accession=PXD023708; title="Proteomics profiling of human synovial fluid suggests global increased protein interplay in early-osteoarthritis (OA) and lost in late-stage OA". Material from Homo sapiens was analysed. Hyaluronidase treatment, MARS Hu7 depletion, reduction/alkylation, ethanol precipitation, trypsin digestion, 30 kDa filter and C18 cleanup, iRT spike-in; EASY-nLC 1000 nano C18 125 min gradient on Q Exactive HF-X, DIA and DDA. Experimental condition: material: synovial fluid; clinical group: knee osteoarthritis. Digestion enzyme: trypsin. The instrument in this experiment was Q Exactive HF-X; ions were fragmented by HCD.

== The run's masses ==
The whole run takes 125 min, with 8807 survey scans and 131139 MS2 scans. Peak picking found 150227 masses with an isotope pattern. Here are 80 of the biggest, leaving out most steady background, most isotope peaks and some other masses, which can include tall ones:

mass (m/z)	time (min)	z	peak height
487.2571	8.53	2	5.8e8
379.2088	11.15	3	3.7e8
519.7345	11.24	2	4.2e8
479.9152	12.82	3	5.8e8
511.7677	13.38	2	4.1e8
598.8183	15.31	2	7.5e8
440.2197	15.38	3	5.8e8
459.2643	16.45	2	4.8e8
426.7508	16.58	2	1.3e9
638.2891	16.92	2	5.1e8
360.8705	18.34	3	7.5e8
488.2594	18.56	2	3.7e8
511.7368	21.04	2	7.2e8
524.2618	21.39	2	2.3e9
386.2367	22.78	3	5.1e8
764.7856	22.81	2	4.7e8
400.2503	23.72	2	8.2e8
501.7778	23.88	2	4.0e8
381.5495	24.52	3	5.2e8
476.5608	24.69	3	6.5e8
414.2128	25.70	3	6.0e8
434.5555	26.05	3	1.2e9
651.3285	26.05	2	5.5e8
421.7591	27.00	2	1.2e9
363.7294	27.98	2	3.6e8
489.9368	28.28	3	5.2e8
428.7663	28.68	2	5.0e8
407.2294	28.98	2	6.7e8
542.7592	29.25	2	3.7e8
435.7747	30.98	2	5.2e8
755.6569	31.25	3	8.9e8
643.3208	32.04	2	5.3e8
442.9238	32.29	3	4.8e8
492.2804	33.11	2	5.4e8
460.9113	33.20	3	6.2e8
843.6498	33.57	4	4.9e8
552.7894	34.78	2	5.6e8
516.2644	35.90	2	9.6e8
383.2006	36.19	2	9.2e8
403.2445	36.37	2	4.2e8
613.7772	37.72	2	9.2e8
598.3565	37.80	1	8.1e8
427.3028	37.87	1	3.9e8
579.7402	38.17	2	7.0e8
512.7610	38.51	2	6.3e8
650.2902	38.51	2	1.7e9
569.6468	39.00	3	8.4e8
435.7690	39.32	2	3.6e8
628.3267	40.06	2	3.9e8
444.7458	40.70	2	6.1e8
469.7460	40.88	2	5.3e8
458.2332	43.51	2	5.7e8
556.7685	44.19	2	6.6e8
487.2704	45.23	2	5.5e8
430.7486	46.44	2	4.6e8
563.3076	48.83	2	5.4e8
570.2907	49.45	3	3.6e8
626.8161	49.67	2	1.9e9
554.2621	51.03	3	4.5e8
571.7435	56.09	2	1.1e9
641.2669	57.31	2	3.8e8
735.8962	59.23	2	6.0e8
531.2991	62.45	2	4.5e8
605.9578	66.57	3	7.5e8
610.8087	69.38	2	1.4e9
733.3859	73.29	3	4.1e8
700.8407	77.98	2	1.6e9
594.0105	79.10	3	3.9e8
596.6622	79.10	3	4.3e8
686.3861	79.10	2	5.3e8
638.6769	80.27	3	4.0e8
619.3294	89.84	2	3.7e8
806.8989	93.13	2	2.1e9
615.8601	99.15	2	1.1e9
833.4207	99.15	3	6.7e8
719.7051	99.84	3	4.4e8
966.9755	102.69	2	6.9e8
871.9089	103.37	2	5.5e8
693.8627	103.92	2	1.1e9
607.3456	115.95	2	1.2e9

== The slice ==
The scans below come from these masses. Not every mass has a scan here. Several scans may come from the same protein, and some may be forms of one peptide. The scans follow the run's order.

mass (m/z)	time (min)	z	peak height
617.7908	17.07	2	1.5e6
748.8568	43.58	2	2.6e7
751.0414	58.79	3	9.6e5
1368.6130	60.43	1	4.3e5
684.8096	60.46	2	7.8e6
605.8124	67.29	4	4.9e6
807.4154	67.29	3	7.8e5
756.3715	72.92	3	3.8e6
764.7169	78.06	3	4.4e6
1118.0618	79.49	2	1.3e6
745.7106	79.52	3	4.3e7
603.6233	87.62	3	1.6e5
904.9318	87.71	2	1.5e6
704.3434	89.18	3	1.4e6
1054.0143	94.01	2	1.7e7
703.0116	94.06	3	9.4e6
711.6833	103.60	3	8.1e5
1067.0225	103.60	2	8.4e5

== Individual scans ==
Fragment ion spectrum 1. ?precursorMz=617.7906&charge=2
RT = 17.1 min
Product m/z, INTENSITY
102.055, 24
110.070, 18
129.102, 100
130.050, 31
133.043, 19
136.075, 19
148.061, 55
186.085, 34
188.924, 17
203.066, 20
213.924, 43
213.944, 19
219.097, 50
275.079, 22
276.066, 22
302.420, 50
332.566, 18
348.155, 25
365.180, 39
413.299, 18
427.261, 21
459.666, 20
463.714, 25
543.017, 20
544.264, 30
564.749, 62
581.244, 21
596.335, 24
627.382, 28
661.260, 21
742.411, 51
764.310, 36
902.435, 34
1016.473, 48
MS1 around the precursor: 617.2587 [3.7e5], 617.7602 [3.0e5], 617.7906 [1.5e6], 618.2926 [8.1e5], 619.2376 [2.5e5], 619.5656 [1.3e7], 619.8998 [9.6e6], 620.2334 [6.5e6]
Interpretation: KLGQSLDC[+57.0215]NAE
Probability correct: 99%
Protein: Kininogen-1 (KNG1, P01042)
Interpreted peaks:
immonium E: 102.06
y1-H2O: 130.05
immonium C(cam): 133.04
y1: 148.06
y2: 219.10
b4: 427.26
b10++: 544.26
b6: 627.38
b7: 742.41
b8: 902.44
b9: 1016.47

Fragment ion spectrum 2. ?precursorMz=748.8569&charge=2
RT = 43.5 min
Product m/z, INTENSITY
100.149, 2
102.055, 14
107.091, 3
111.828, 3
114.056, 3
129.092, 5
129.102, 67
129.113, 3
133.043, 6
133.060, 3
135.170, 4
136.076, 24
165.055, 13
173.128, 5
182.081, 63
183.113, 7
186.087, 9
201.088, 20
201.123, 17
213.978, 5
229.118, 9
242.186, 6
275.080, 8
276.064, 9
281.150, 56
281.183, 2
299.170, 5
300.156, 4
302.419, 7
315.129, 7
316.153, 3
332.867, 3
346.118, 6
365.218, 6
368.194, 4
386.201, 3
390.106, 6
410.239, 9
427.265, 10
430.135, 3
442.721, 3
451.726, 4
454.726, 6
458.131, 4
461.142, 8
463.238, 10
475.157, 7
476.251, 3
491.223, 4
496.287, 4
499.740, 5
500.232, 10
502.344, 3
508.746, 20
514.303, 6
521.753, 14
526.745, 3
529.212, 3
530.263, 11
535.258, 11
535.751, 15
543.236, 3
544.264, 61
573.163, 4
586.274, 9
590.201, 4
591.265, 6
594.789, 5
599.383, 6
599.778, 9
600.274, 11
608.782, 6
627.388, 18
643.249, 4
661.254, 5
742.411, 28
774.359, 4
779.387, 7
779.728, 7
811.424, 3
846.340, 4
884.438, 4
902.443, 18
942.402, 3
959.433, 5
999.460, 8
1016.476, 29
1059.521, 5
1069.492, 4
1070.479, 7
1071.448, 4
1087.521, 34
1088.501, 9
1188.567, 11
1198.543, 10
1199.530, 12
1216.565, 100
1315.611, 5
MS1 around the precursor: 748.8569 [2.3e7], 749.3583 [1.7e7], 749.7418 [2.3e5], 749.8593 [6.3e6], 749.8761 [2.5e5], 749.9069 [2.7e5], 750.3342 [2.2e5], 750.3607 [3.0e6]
Compared with scan 1, the neutral mass is about 262.13 Da heavier. The peaks in common include scan 1's b4, b6, b7, b8, b9 and b10++.
Interpretation: KLGQSLDC[+57.0215]NAEVY
Probability correct: 99%
Protein: Kininogen-1 (KNG1, P01042)
Interpreted peaks:
immonium E: 102.06
immonium C(cam): 133.04
immonium Y: 136.08
internal SL-CO: 173.13
y1: 182.08
internal SL-H2O: 183.11
internal GQ: 186.09
internal AE: 201.09
internal SL: 201.12
internal LD: 229.12
b2: 242.19
internal C[+57.0215]N: 275.08
internal DC[+57.0215]: 276.06
y2: 281.15
internal LGQ: 299.17
internal AEV: 300.16
internal NAE: 315.13
internal SLD: 316.15
internal C[+57.0215]NA: 346.12
internal LGQS: 386.20
internal DC[+57.0215]N: 390.11
b4-NH3: 410.24
b4: 427.27
b8-H2O++: 442.72
b8++: 451.73
internal DC[+57.0215]NA: 461.14
b5-H2O: 496.29
b9-H2O++: 499.74
b9-NH3++: 500.23
b9++: 508.75
b5: 514.30
b10-H2O++: 535.26
b10-NH3++: 535.75
b10++: 544.26
b11-H2O++: 599.78
b11-NH3++: 600.27
b11++: 608.78
b6: 627.39
b7: 742.41
b8-H2O: 884.44
b8: 902.44
b9-NH3: 999.46
b9: 1016.48
a10: 1059.52
b10-NH3: 1070.48
b10: 1087.52
a11: 1188.57
b11-H2O: 1198.54
b11-NH3: 1199.53
b11: 1216.57

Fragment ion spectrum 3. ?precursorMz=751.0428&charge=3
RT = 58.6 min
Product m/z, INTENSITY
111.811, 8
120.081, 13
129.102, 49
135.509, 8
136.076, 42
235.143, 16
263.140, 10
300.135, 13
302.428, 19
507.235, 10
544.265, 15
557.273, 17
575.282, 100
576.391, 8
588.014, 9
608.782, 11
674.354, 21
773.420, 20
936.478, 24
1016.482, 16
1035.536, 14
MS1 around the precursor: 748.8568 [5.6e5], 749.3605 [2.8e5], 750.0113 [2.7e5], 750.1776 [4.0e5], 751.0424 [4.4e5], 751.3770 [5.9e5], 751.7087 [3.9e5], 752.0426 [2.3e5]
Interpretation: KLGQSLDC[+57.0215]NAEVYVVPW[+15.9949]EK
Probability correct: 35%
Other possibilities: KLGQSLDC[+57.0215]NAEVYVVP[+15.9949]WEK, 5%
Localization is not certain.
Protein: Kininogen-1 (KNG1, P01042), if the peptide is right
Interpreted peaks under the best match:
y1-H2O: 129.10
immonium Y: 136.08
internal VY-CO: 235.14
internal VY: 263.14
internal PW[+15.9949]: 300.14
b10++: 544.27
y4-H2O: 557.27
y4: 575.28
b11++: 608.78
y5: 674.35
y6: 773.42
y7: 936.48
b9: 1016.48
y8: 1035.54

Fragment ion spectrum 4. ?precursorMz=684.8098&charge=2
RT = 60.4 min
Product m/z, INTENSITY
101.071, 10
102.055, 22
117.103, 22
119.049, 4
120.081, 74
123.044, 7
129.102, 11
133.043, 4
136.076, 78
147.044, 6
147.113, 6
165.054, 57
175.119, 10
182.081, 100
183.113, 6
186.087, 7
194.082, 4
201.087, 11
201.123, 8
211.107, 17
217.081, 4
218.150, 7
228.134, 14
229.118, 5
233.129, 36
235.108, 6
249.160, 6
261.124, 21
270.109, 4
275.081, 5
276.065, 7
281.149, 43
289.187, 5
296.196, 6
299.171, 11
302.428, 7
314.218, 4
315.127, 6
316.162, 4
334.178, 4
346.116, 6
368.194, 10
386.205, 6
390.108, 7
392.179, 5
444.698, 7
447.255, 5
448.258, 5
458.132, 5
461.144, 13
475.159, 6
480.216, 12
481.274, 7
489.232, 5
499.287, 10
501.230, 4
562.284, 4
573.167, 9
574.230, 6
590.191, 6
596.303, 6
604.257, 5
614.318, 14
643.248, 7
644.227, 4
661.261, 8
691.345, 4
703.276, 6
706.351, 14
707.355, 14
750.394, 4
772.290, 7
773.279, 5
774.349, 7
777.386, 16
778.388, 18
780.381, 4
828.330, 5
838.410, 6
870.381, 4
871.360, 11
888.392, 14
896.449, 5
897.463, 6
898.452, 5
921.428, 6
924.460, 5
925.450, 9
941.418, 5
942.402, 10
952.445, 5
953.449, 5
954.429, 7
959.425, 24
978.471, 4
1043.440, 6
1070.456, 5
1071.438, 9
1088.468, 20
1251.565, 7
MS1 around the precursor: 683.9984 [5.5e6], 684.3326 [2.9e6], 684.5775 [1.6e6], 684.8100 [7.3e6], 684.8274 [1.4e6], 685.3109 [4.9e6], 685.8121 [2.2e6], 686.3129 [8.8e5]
Relative to scan 2, the neutral mass is about 128.09 Da lighter. Recurring here: scan 2's y1 and y2. Moved by the same mass: that scan's b4 to 299.17 (b3 here), b5 to 386.21 (b4 here), b6 to 499.29 (b5 here), b7 to 614.32 (b6 here), b8 to 774.35 (b7 here).
Interpretation: LGQSLDC[+57.0215]NAEVY
Probability correct: 99%
Protein: Kininogen-1 (KNG1, P01042)
Interpreted peaks:
immonium Q: 101.07
immonium E: 102.06
immonium C(cam): 133.04
immonium Y: 136.08
y1: 182.08
y2: 281.15
b3: 299.17
internal C[+57.0215]NA: 346.12
b4-H2O: 368.19
b4: 386.21
internal DC[+57.0215]N: 390.11
y3-H2O: 392.18
internal DC[+57.0215]NA: 461.14
internal C[+57.0215]NAE: 475.16
b5-H2O: 481.27
b5: 499.29
b6-H2O: 596.30
b6: 614.32
b7: 774.35
b8-H2O: 870.38
b8-NH3: 871.36
b8: 888.39
b9-H2O: 941.42
b9-NH3: 942.40
b9: 959.43
y9: 1070.46
b10-NH3: 1071.44
b10: 1088.47

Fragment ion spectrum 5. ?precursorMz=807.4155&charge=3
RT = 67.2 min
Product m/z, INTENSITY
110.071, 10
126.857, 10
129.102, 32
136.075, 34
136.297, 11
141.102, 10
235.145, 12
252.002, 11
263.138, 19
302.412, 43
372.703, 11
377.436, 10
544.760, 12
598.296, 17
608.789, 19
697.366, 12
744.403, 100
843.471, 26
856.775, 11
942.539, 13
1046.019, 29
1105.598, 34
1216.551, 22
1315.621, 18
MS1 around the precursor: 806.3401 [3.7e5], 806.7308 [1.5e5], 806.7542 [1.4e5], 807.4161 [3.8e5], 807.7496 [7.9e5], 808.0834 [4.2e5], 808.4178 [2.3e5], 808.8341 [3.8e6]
Interpretation: KLGQSLDC[+57.0215]NAEVYVVPWEK[+57.0215]K
Probability correct: 35%
Protein: Kininogen-1 (KNG1, P01042), if the peptide is right
Interpreted peaks:
y1-H2O: 129.10
immonium Y: 136.08
b3-H2O++: 141.10
internal VY-CO: 235.15
internal VY: 263.14
y5++: 372.70
internal PWEK[+57.0215]: 598.30
b11++: 608.79
y5: 744.40
y6: 843.47
y7: 942.54
y8: 1105.60
b11: 1216.55
b12: 1315.62

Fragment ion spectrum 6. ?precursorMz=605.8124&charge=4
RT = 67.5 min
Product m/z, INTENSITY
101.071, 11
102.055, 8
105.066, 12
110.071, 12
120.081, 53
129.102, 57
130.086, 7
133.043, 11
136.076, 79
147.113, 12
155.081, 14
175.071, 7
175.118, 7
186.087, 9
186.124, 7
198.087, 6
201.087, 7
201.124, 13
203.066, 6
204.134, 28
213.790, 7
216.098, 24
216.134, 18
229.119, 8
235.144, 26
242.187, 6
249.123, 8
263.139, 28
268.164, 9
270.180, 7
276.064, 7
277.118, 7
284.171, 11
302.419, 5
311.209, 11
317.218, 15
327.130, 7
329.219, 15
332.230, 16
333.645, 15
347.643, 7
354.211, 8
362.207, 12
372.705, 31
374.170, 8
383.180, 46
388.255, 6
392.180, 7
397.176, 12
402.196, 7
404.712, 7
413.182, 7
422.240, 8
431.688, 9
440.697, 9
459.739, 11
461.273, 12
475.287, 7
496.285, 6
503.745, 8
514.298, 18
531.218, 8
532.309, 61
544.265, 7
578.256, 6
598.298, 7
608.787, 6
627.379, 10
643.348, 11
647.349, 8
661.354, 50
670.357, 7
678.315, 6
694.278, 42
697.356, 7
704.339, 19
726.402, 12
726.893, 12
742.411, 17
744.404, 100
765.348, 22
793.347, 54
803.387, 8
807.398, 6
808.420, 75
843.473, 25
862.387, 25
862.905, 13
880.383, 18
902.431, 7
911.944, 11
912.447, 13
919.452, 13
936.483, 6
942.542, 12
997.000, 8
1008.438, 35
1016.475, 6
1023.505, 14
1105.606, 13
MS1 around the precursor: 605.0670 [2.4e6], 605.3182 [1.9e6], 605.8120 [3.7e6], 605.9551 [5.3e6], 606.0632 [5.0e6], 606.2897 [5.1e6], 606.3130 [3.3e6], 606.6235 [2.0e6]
Against scan 2, the neutral mass is about 923.52 Da heavier. Recurring here: that scan's b2, b5, b6, b7, b8, b9, b10++ and b11++. Shifted by that mass: that scan's y1 to 1105.61 (y8 here).
Interpretation: KLGQSLDC[+57.0215]NAEVYVVPWEK[+57.0215]K
Probability correct: 55%
Other possibilities: KLGQSLDC[+57.0215]NAEVYVVPWEKK[+57.0215], 15%
Localization is not certain.
Protein: Kininogen-1 (KNG1, P01042), if the peptide is right
Interpreted peaks under the best match:
immonium Q: 101.07
immonium E: 102.06
y1-H2O: 129.10
y1-NH3: 130.09
immonium C(cam): 133.04
immonium Y: 136.08
y1: 147.11
b2: 242.19
y2: 332.23
internal VYV: 362.21
y5++: 372.71
internal EVY-H2O: 374.17
internal EVY: 392.18
internal PWE: 413.18
y6++: 422.24
y3: 461.27
b5-H2O: 496.29
b5: 514.30
b10++: 544.27
internal PWEK[+57.0215]: 598.30
b11++: 608.79
b6: 627.38
y4: 647.35
y5-H2O: 726.40
b7: 742.41
y5: 744.40
y6: 843.47
b8: 902.43
y7: 942.54
b9: 1016.48
y8: 1105.61

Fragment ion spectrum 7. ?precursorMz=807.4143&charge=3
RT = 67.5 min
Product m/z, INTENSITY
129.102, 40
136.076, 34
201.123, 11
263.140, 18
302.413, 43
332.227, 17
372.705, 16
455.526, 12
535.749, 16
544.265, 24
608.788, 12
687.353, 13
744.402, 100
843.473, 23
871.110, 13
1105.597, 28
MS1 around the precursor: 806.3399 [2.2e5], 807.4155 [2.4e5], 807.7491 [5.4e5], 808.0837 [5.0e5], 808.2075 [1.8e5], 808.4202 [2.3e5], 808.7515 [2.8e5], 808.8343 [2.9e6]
Interpretation: KLGQSLDC[+57.0215]NAEVYVVPWEK[+57.0215]K
Probability correct: 35%
Protein: Kininogen-1 (KNG1, P01042), if the peptide is right
Interpreted peaks:
y1-H2O: 129.10
immonium Y: 136.08
internal SL: 201.12
internal VY: 263.14
y2: 332.23
y5++: 372.71
b10-NH3++: 535.75
b10++: 544.27
b11++: 608.79
y5: 744.40
y6: 843.47
y8: 1105.60

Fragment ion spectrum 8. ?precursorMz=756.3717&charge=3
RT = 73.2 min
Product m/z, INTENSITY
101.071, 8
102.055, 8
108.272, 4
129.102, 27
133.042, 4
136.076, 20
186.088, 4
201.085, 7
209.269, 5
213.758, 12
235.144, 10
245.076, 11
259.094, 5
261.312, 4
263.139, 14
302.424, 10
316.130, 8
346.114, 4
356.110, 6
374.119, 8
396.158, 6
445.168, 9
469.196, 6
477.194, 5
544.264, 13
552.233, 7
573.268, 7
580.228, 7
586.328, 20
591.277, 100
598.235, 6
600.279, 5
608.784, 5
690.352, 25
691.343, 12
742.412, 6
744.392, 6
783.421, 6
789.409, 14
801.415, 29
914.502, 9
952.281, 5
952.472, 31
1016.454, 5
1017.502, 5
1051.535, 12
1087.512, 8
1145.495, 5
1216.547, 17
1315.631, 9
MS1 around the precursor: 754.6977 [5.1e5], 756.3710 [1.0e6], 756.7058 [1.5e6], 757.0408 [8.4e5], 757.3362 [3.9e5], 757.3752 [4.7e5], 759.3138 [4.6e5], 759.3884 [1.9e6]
Interpretation: KLGQSLDC[+57.0215]NAEVYVVPW[+31.9898]EK
Probability correct: 40%
Protein: Kininogen-1 (KNG1, P01042), if the peptide is right
Interpreted peaks:
immonium Q: 101.07
immonium E: 102.06
y1-H2O: 129.10
immonium C(cam): 133.04
immonium Y: 136.08
internal GQ: 186.09
internal AE: 201.09
internal VY-CO: 235.14
internal VY: 263.14
internal PW[+31.9898]: 316.13
y3-NH3: 477.19
b10++: 544.26
y4-H2O: 573.27
y4: 591.28
b11-NH3++: 600.28
b11++: 608.78
y5: 690.35
b7: 742.41
y6: 789.41
y7: 952.47
y8: 1051.54
b10: 1087.51
b11: 1216.55
b12: 1315.63

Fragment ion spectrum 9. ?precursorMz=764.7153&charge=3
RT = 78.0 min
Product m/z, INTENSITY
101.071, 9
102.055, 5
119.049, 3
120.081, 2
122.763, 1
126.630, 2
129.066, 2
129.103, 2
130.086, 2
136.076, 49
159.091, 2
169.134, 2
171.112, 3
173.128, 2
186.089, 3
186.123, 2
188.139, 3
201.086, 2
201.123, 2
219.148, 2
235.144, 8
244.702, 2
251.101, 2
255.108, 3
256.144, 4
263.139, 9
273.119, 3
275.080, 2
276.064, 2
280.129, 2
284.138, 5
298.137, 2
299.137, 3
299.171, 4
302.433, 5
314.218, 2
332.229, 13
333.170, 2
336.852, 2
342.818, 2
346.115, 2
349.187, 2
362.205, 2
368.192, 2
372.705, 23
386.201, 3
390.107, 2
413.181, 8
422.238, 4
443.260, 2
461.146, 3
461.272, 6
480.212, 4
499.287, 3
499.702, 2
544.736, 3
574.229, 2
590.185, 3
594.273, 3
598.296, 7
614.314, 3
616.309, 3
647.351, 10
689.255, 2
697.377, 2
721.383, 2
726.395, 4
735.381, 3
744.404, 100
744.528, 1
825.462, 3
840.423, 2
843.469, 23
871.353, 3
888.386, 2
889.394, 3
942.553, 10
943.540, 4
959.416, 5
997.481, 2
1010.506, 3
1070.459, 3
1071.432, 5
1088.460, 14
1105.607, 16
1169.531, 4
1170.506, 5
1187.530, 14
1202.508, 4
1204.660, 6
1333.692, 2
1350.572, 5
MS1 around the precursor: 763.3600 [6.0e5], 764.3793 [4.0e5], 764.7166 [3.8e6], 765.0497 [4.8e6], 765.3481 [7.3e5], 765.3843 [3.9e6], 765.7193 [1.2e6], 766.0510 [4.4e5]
Against scan 4, the neutral mass is about 923.52 Da heavier. Shared peaks include scan 4's b3, b4, b5, b6, b8, b9 and b10. Moved by the same mass: that scan's y1 to 1105.61 (y8 here), y2 to 1204.66 (y9 here).
Interpretation: LGQSLDC[+57.0215]NAEVYVVPWEK[+57.0215]K
Probability correct: 75%
Protein: Kininogen-1 (KNG1, P01042), if the peptide is right
Interpreted peaks:
immonium Q: 101.07
immonium E: 102.06
y1-H2O: 129.10
y1-NH3: 130.09
immonium Y: 136.08
immonium W: 159.09
b2: 171.11
internal SL-CO: 173.13
internal GQ: 186.09
internal AE: 201.09
internal SL: 201.12
internal VY-CO: 235.14
internal GQS-H2O: 255.11
internal PW-CO: 256.14
internal VY: 263.14
internal GQS: 273.12
internal C[+57.0215]N: 275.08
internal DC[+57.0215]: 276.06
internal PW: 284.14
b3: 299.17
y2-H2O: 314.22
y2: 332.23
internal C[+57.0215]NA: 346.12
internal VYV: 362.21
b4-H2O: 368.19
y5++: 372.71
b4: 386.20
internal DC[+57.0215]N: 390.11
internal PWE: 413.18
y6++: 422.24
y3-H2O: 443.26
internal DC[+57.0215]NA: 461.15
y3: 461.27
b5: 499.29
internal PWEK[+57.0215]: 598.30
b6: 614.31
y4: 647.35
y5-H2O: 726.40
y5: 744.40
y6-H2O: 825.46
y6: 843.47
b8-NH3: 871.35
b8: 888.39
y7: 942.55
b9: 959.42
y16++: 997.48
b10-H2O: 1070.46
b10-NH3: 1071.43
b10: 1088.46
y8: 1105.61
b11-H2O: 1169.53
b11-NH3: 1170.51
b11: 1187.53
y9: 1204.66
y10: 1333.69

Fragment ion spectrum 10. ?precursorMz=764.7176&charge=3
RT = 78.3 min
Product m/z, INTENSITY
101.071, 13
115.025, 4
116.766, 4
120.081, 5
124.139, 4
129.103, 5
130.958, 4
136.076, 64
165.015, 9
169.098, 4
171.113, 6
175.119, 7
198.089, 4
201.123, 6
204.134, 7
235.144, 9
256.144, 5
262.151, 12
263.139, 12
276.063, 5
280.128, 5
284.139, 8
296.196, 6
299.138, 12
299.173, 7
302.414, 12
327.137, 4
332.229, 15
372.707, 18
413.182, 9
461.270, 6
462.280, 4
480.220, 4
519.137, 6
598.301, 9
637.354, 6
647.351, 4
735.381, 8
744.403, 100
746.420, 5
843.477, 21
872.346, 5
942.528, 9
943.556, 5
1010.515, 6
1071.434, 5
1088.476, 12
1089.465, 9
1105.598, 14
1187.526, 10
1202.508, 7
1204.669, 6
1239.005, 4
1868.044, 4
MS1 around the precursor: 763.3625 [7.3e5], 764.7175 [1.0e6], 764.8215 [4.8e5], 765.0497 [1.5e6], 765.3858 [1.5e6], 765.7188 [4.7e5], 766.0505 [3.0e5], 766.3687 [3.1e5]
Against scan 4, the neutral mass is about 923.53 Da heavier. Shared peaks include that scan's b3 and b10. Shifted by that mass: that scan's y1 to 1105.60 (y8 here), y2 to 1204.67 (y9 here).
Interpretation: LGQSLDC[+57.0215]NAEVYVVPWEK[+57.0215]K
Probability correct: 55%
Other possibilities: LGQSLDC[+57.0215]NAEVYVVPWEKK[+57.0215], 20%
Localization is not certain.
Protein: Kininogen-1 (KNG1, P01042), if the peptide is right
Interpreted peaks under the best match:
immonium Q: 101.07
y1-H2O: 129.10
immonium Y: 136.08
b2: 171.11
internal SL: 201.12
internal VY-CO: 235.14
internal PW-CO: 256.14
internal VY: 263.14
internal DC[+57.0215]: 276.06
internal PW: 284.14
internal VVP: 296.20
b3: 299.17
y2: 332.23
y5++: 372.71
internal PWE: 413.18
y3: 461.27
internal PWEK[+57.0215]: 598.30
y4: 647.35
y5: 744.40
y6: 843.48
y7: 942.53
b10-NH3: 1071.43
b10: 1088.48
y8: 1105.60
b11: 1187.53
y9: 1204.67

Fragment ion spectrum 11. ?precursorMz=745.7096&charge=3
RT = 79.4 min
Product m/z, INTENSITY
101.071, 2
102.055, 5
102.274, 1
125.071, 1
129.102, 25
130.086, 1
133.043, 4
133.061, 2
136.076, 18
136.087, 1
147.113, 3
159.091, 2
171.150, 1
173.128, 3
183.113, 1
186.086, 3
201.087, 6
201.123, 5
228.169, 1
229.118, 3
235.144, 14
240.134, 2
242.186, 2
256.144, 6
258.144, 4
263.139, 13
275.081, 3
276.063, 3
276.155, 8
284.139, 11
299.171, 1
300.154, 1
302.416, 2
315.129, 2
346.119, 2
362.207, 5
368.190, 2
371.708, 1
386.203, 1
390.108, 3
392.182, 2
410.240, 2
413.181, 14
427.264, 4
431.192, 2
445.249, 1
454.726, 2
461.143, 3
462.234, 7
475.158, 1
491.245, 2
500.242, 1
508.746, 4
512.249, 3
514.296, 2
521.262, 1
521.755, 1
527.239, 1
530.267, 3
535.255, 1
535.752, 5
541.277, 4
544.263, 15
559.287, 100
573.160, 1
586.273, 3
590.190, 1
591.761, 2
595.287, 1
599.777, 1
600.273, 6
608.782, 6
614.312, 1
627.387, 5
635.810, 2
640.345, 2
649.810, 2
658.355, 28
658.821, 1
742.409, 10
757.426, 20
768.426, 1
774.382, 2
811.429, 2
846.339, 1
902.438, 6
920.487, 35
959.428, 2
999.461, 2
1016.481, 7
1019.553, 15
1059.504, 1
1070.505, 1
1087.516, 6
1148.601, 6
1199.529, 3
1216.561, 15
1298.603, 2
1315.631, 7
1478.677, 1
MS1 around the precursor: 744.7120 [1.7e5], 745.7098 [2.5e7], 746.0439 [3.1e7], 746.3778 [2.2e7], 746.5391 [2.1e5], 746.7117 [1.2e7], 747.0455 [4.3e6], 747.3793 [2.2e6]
Compared with scan 2, the neutral mass is about 738.41 Da heavier. Shared peaks include scan 2's b7, b8, b9, b9++, b10, b10++, b11 and b11++. Shifted by that mass: that scan's y1 to 920.49 (y7 here), y2 to 1019.55 (y8 here).
Interpretation: KLGQSLDC[+57.0215]NAEVYVVPWEK
Probability correct: 99%
Protein: Kininogen-1 (KNG1, P01042)
Interpreted peaks:
immonium Q: 101.07
immonium E: 102.06
y1-H2O: 129.10
y1-NH3: 130.09
immonium C(cam): 133.04
immonium Y: 136.08
y1: 147.11
immonium W: 159.09
internal SL-CO: 173.13
internal SL-H2O: 183.11
internal GQ: 186.09
internal AE: 201.09
internal SL: 201.12
internal LD: 229.12
internal VY-CO: 235.14
b2: 242.19
internal PW-CO: 256.14
y2-H2O: 258.14
internal VY: 263.14
internal C[+57.0215]N: 275.08
internal DC[+57.0215]: 276.06
y2: 276.16
internal PW: 284.14
internal LGQ: 299.17
internal AEV: 300.15
internal NAE: 315.13
internal C[+57.0215]NA: 346.12
internal VYV: 362.21
b7++: 371.71
internal LGQS: 386.20
internal DC[+57.0215]N: 390.11
internal EVY: 392.18
b4-NH3: 410.24
internal PWE: 413.18
b4: 427.26
internal DC[+57.0215]NA: 461.14
y3: 462.23
internal C[+57.0215]NAE: 475.16
b9++: 508.75
internal VPWE: 512.25
b5: 514.30
b10-H2O++: 535.26
b10-NH3++: 535.75
y4-H2O: 541.28
b10++: 544.26
y4: 559.29
b11-H2O++: 599.78
b11-NH3++: 600.27
b11++: 608.78
b6: 627.39
y5-H2O: 640.35
b12-NH3++: 649.81
y5: 658.36
b7: 742.41
y6: 757.43
b8: 902.44
y7: 920.49
b9-NH3: 999.46
b9: 1016.48
y8: 1019.55
b10: 1087.52
y9: 1148.60
b11-NH3: 1199.53
b11: 1216.56
b12-NH3: 1298.60
b12: 1315.63

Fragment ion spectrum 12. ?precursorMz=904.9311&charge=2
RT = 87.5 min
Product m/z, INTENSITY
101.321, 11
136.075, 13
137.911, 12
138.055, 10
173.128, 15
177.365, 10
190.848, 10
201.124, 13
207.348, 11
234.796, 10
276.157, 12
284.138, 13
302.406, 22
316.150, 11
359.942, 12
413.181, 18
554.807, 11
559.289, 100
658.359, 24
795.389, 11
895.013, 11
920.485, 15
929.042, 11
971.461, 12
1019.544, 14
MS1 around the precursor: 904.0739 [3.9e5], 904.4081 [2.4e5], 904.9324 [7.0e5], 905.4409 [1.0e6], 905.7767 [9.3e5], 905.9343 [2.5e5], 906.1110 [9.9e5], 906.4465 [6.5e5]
Against scan 11, the neutral mass is about 426.26 Da lighter. Recurring here: that scan's y2, y4, y5, y7 and y8. Shifted by that mass: scan 11's b6 to 201.12 (b2 here), b7 to 316.15 (b3 here).
Interpretation: SLDC[+57.0215]NAEVYVVPWEK
Probability correct: 99%
Protein: Kininogen-1 (KNG1, P01042)
Interpreted peaks:
immonium Y: 136.08
a2: 173.13
b2: 201.12
y2: 276.16
internal PW: 284.14
b3: 316.15
internal PWE: 413.18
y4: 559.29
y5: 658.36
y7: 920.49
y8: 1019.54

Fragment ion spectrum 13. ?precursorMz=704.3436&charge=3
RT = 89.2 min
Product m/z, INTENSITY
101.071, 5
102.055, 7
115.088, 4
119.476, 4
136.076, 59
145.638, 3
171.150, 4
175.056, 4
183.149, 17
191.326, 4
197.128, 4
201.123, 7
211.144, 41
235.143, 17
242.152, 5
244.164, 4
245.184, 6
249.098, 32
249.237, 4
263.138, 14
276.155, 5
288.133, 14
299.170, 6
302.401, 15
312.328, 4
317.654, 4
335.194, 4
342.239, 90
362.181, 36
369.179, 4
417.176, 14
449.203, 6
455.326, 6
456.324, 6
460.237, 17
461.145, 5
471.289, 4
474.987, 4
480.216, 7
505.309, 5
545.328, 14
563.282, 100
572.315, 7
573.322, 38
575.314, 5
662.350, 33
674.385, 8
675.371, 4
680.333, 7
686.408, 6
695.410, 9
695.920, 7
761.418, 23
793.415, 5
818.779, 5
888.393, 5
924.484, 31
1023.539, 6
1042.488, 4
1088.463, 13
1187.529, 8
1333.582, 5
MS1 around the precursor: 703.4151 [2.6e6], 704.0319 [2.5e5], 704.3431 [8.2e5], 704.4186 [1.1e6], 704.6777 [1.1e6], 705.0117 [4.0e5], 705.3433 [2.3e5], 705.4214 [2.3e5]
Interpretation: LGQSLDC[+57.0215]NAEVYVVPW[+3.9949]EK
Probability correct: 40%
Protein: Kininogen-1 (KNG1, P01042), if the peptide is right
Interpreted peaks:
immonium Q: 101.07
immonium E: 102.06
immonium Y: 136.08
y2: 276.16
b3: 299.17
b4-NH3: 369.18
internal PW[+3.9949]E: 417.18
y3-NH3: 449.20
internal DC[+57.0215]NA: 461.15
y4: 563.28
y5: 662.35
y6: 761.42
b8: 888.39
y7: 924.48
y8: 1023.54
b10: 1088.46
b11: 1187.53
b12-NH3: 1333.58

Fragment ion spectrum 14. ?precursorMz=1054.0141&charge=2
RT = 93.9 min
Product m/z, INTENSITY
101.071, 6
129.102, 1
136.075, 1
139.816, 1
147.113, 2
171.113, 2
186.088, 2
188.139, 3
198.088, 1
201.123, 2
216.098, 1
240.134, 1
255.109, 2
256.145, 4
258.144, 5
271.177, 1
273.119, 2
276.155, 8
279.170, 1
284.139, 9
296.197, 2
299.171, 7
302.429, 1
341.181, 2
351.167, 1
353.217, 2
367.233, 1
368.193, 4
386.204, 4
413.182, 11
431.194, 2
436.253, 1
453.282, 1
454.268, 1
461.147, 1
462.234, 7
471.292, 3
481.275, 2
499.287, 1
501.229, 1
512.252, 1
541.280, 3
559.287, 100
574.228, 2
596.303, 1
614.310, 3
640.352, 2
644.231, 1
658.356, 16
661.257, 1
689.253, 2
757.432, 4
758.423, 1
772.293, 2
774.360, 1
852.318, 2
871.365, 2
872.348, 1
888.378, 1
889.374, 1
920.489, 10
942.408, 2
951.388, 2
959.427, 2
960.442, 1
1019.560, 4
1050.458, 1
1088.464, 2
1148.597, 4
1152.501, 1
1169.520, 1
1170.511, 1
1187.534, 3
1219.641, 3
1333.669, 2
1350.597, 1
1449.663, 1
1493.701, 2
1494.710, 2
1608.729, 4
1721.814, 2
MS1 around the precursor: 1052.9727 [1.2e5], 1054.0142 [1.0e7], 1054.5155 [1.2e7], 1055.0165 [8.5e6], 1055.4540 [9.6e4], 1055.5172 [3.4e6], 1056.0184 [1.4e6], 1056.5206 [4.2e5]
Relative to scan 11, the neutral mass is about 128.09 Da lighter. Shared peaks include scan 11's y2, y3, y4, y5, y6, y7, y8 and y9. Moved by the same mass: that scan's b4 to 299.17 (b3 here), b5 to 386.20 (b4 here), b6 to 499.29 (b5 here), b7 to 614.31 (b6 here), b9 to 888.38 (b8 here).
Interpretation: LGQSLDC[+57.0215]NAEVYVVPWEK
Probability correct: 99%
Protein: Kininogen-1 (KNG1, P01042)
Interpreted peaks:
immonium Q: 101.07
y1-H2O: 129.10
immonium Y: 136.08
y1: 147.11
b2: 171.11
internal GQ: 186.09
internal QS-H2O: 198.09
internal SL: 201.12
internal QS: 216.10
internal GQS-H2O: 255.11
internal PW-CO: 256.15
y2-H2O: 258.14
a3: 271.18
internal GQS: 273.12
y2: 276.16
internal PW: 284.14
internal VVP: 296.20
b3: 299.17
b4-H2O: 368.19
b4: 386.20
internal PWE: 413.18
internal DC[+57.0215]NA: 461.15
y3: 462.23
a5: 471.29
b5-H2O: 481.28
b5: 499.29
internal VPWE: 512.25
y4-H2O: 541.28
y4: 559.29
b6-H2O: 596.30
b6: 614.31
y5-H2O: 640.35
y5: 658.36
y6: 757.43
b8-NH3: 871.37
b8: 888.38
y7: 920.49
b9-NH3: 942.41
b9: 959.43
y16-NH3++: 960.44
y8: 1019.56
b10: 1088.46
y9: 1148.60
b11-H2O: 1169.52
b11-NH3: 1170.51
b11: 1187.53
y10: 1219.64
y11: 1333.67
b12: 1350.60
b13: 1449.66
y12: 1493.70
y12 iso1: 1494.71
y13: 1608.73
y14: 1721.81

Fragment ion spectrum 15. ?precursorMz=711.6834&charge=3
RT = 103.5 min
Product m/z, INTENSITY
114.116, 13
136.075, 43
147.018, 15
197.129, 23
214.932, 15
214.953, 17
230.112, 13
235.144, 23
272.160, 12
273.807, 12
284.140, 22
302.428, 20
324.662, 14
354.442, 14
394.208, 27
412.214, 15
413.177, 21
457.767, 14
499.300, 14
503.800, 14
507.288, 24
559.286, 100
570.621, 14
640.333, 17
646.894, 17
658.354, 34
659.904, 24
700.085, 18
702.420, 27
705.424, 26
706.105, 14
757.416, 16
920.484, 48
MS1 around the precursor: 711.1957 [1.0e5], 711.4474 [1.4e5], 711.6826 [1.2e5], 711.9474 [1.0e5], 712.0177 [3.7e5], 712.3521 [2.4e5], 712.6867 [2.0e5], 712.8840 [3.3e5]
Interpretation: [+26.0157]-LGQSLDC[+57.0215]NAEVYVVPWEK
Probability correct: 35%
Protein: Kininogen-1 (KNG1, P01042), if the peptide is right
Interpreted peaks:
immonium Y: 136.08
b2: 197.13
internal PW: 284.14
b4-H2O: 394.21
b4: 412.21
b5-H2O: 507.29
y4: 559.29
b6: 640.33
y5: 658.35
y6: 757.42
y7: 920.48

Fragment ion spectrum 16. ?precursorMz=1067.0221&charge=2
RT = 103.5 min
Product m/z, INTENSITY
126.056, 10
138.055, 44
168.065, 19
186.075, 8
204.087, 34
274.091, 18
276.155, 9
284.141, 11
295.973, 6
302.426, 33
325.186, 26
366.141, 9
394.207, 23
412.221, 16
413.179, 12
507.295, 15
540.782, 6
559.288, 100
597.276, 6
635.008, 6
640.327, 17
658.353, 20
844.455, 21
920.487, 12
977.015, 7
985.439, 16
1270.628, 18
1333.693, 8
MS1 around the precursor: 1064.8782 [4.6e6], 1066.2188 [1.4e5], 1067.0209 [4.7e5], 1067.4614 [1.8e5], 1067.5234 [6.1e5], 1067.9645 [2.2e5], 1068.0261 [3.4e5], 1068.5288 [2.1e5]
Relative to scan 14, the neutral mass is about 26.02 Da heavier. Shared peaks include scan 14's y2, y4, y5, y7 and y11. Shifted by that mass: scan 14's b3 to 325.19, b4 to 412.22, b6 to 640.33, b9 to 985.44.
Interpretation: [+26.0157]-LGQSLDC[+57.0215]NAEVYVVPWEK
Probability correct: 90%
Protein: Kininogen-1 (KNG1, P01042)
Interpreted peaks:
y2: 276.16
internal PW: 284.14
b3: 325.19
b4-H2O: 394.21
b4: 412.22
internal PWE: 413.18
b5-H2O: 507.30
y4: 559.29
b6: 640.33
y5: 658.35
y7: 920.49
b9: 985.44
y11: 1333.69

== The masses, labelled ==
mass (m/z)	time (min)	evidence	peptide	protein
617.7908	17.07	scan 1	KLGQSLDC[+57.0215]NAE	KNG1
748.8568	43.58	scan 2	KLGQSLDC[+57.0215]NAEVY	KNG1
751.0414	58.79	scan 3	KLGQSLDC[+57.0215]NAEVYVVPW[+15.9949]EK (only a guess)	KNG1, if the peptide is right
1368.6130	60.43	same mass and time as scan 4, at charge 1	LGQSLDC[+57.0215]NAEVY	KNG1
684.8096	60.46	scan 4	LGQSLDC[+57.0215]NAEVY	KNG1
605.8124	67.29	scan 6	KLGQSLDC[+57.0215]NAEVYVVPWEK[+57.0215]K (uncertain)	KNG1, if the peptide is right
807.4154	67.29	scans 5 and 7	KLGQSLDC[+57.0215]NAEVYVVPWEK[+57.0215]K (only a guess)	KNG1, if the peptide is right
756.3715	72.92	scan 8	KLGQSLDC[+57.0215]NAEVYVVPW[+31.9898]EK (only a guess)	KNG1, if the peptide is right
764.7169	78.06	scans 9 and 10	LGQSLDC[+57.0215]NAEVYVVPWEK[+57.0215]K (uncertain)	KNG1, if the peptide is right
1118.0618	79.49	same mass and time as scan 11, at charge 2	KLGQSLDC[+57.0215]NAEVYVVPWEK	KNG1
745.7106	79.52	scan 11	KLGQSLDC[+57.0215]NAEVYVVPWEK	KNG1
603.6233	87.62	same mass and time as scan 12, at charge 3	SLDC[+57.0215]NAEVYVVPWEK	KNG1
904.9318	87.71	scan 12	SLDC[+57.0215]NAEVYVVPWEK	KNG1
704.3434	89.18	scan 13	LGQSLDC[+57.0215]NAEVYVVPW[+3.9949]EK (only a guess)	KNG1, if the peptide is right
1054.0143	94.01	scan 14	LGQSLDC[+57.0215]NAEVYVVPWEK	KNG1
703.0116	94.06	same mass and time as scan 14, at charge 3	LGQSLDC[+57.0215]NAEVYVVPWEK	KNG1
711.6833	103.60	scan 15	[+26.0157]-LGQSLDC[+57.0215]NAEVYVVPWEK (only a guess)	KNG1, if the peptide is right
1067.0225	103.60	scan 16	[+26.0157]-LGQSLDC[+57.0215]NAEVYVVPWEK	KNG1

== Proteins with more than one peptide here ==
- Scans 1, 2, 4, 11, 12, 14 and 16: 6 peptides of Kininogen-1 (KNG1, P01042). These scans cover residues 344-362 of its 644 residues. Scans 3, 5, 6, 7, 8, 9, 10, 13 and 15 may belong here too.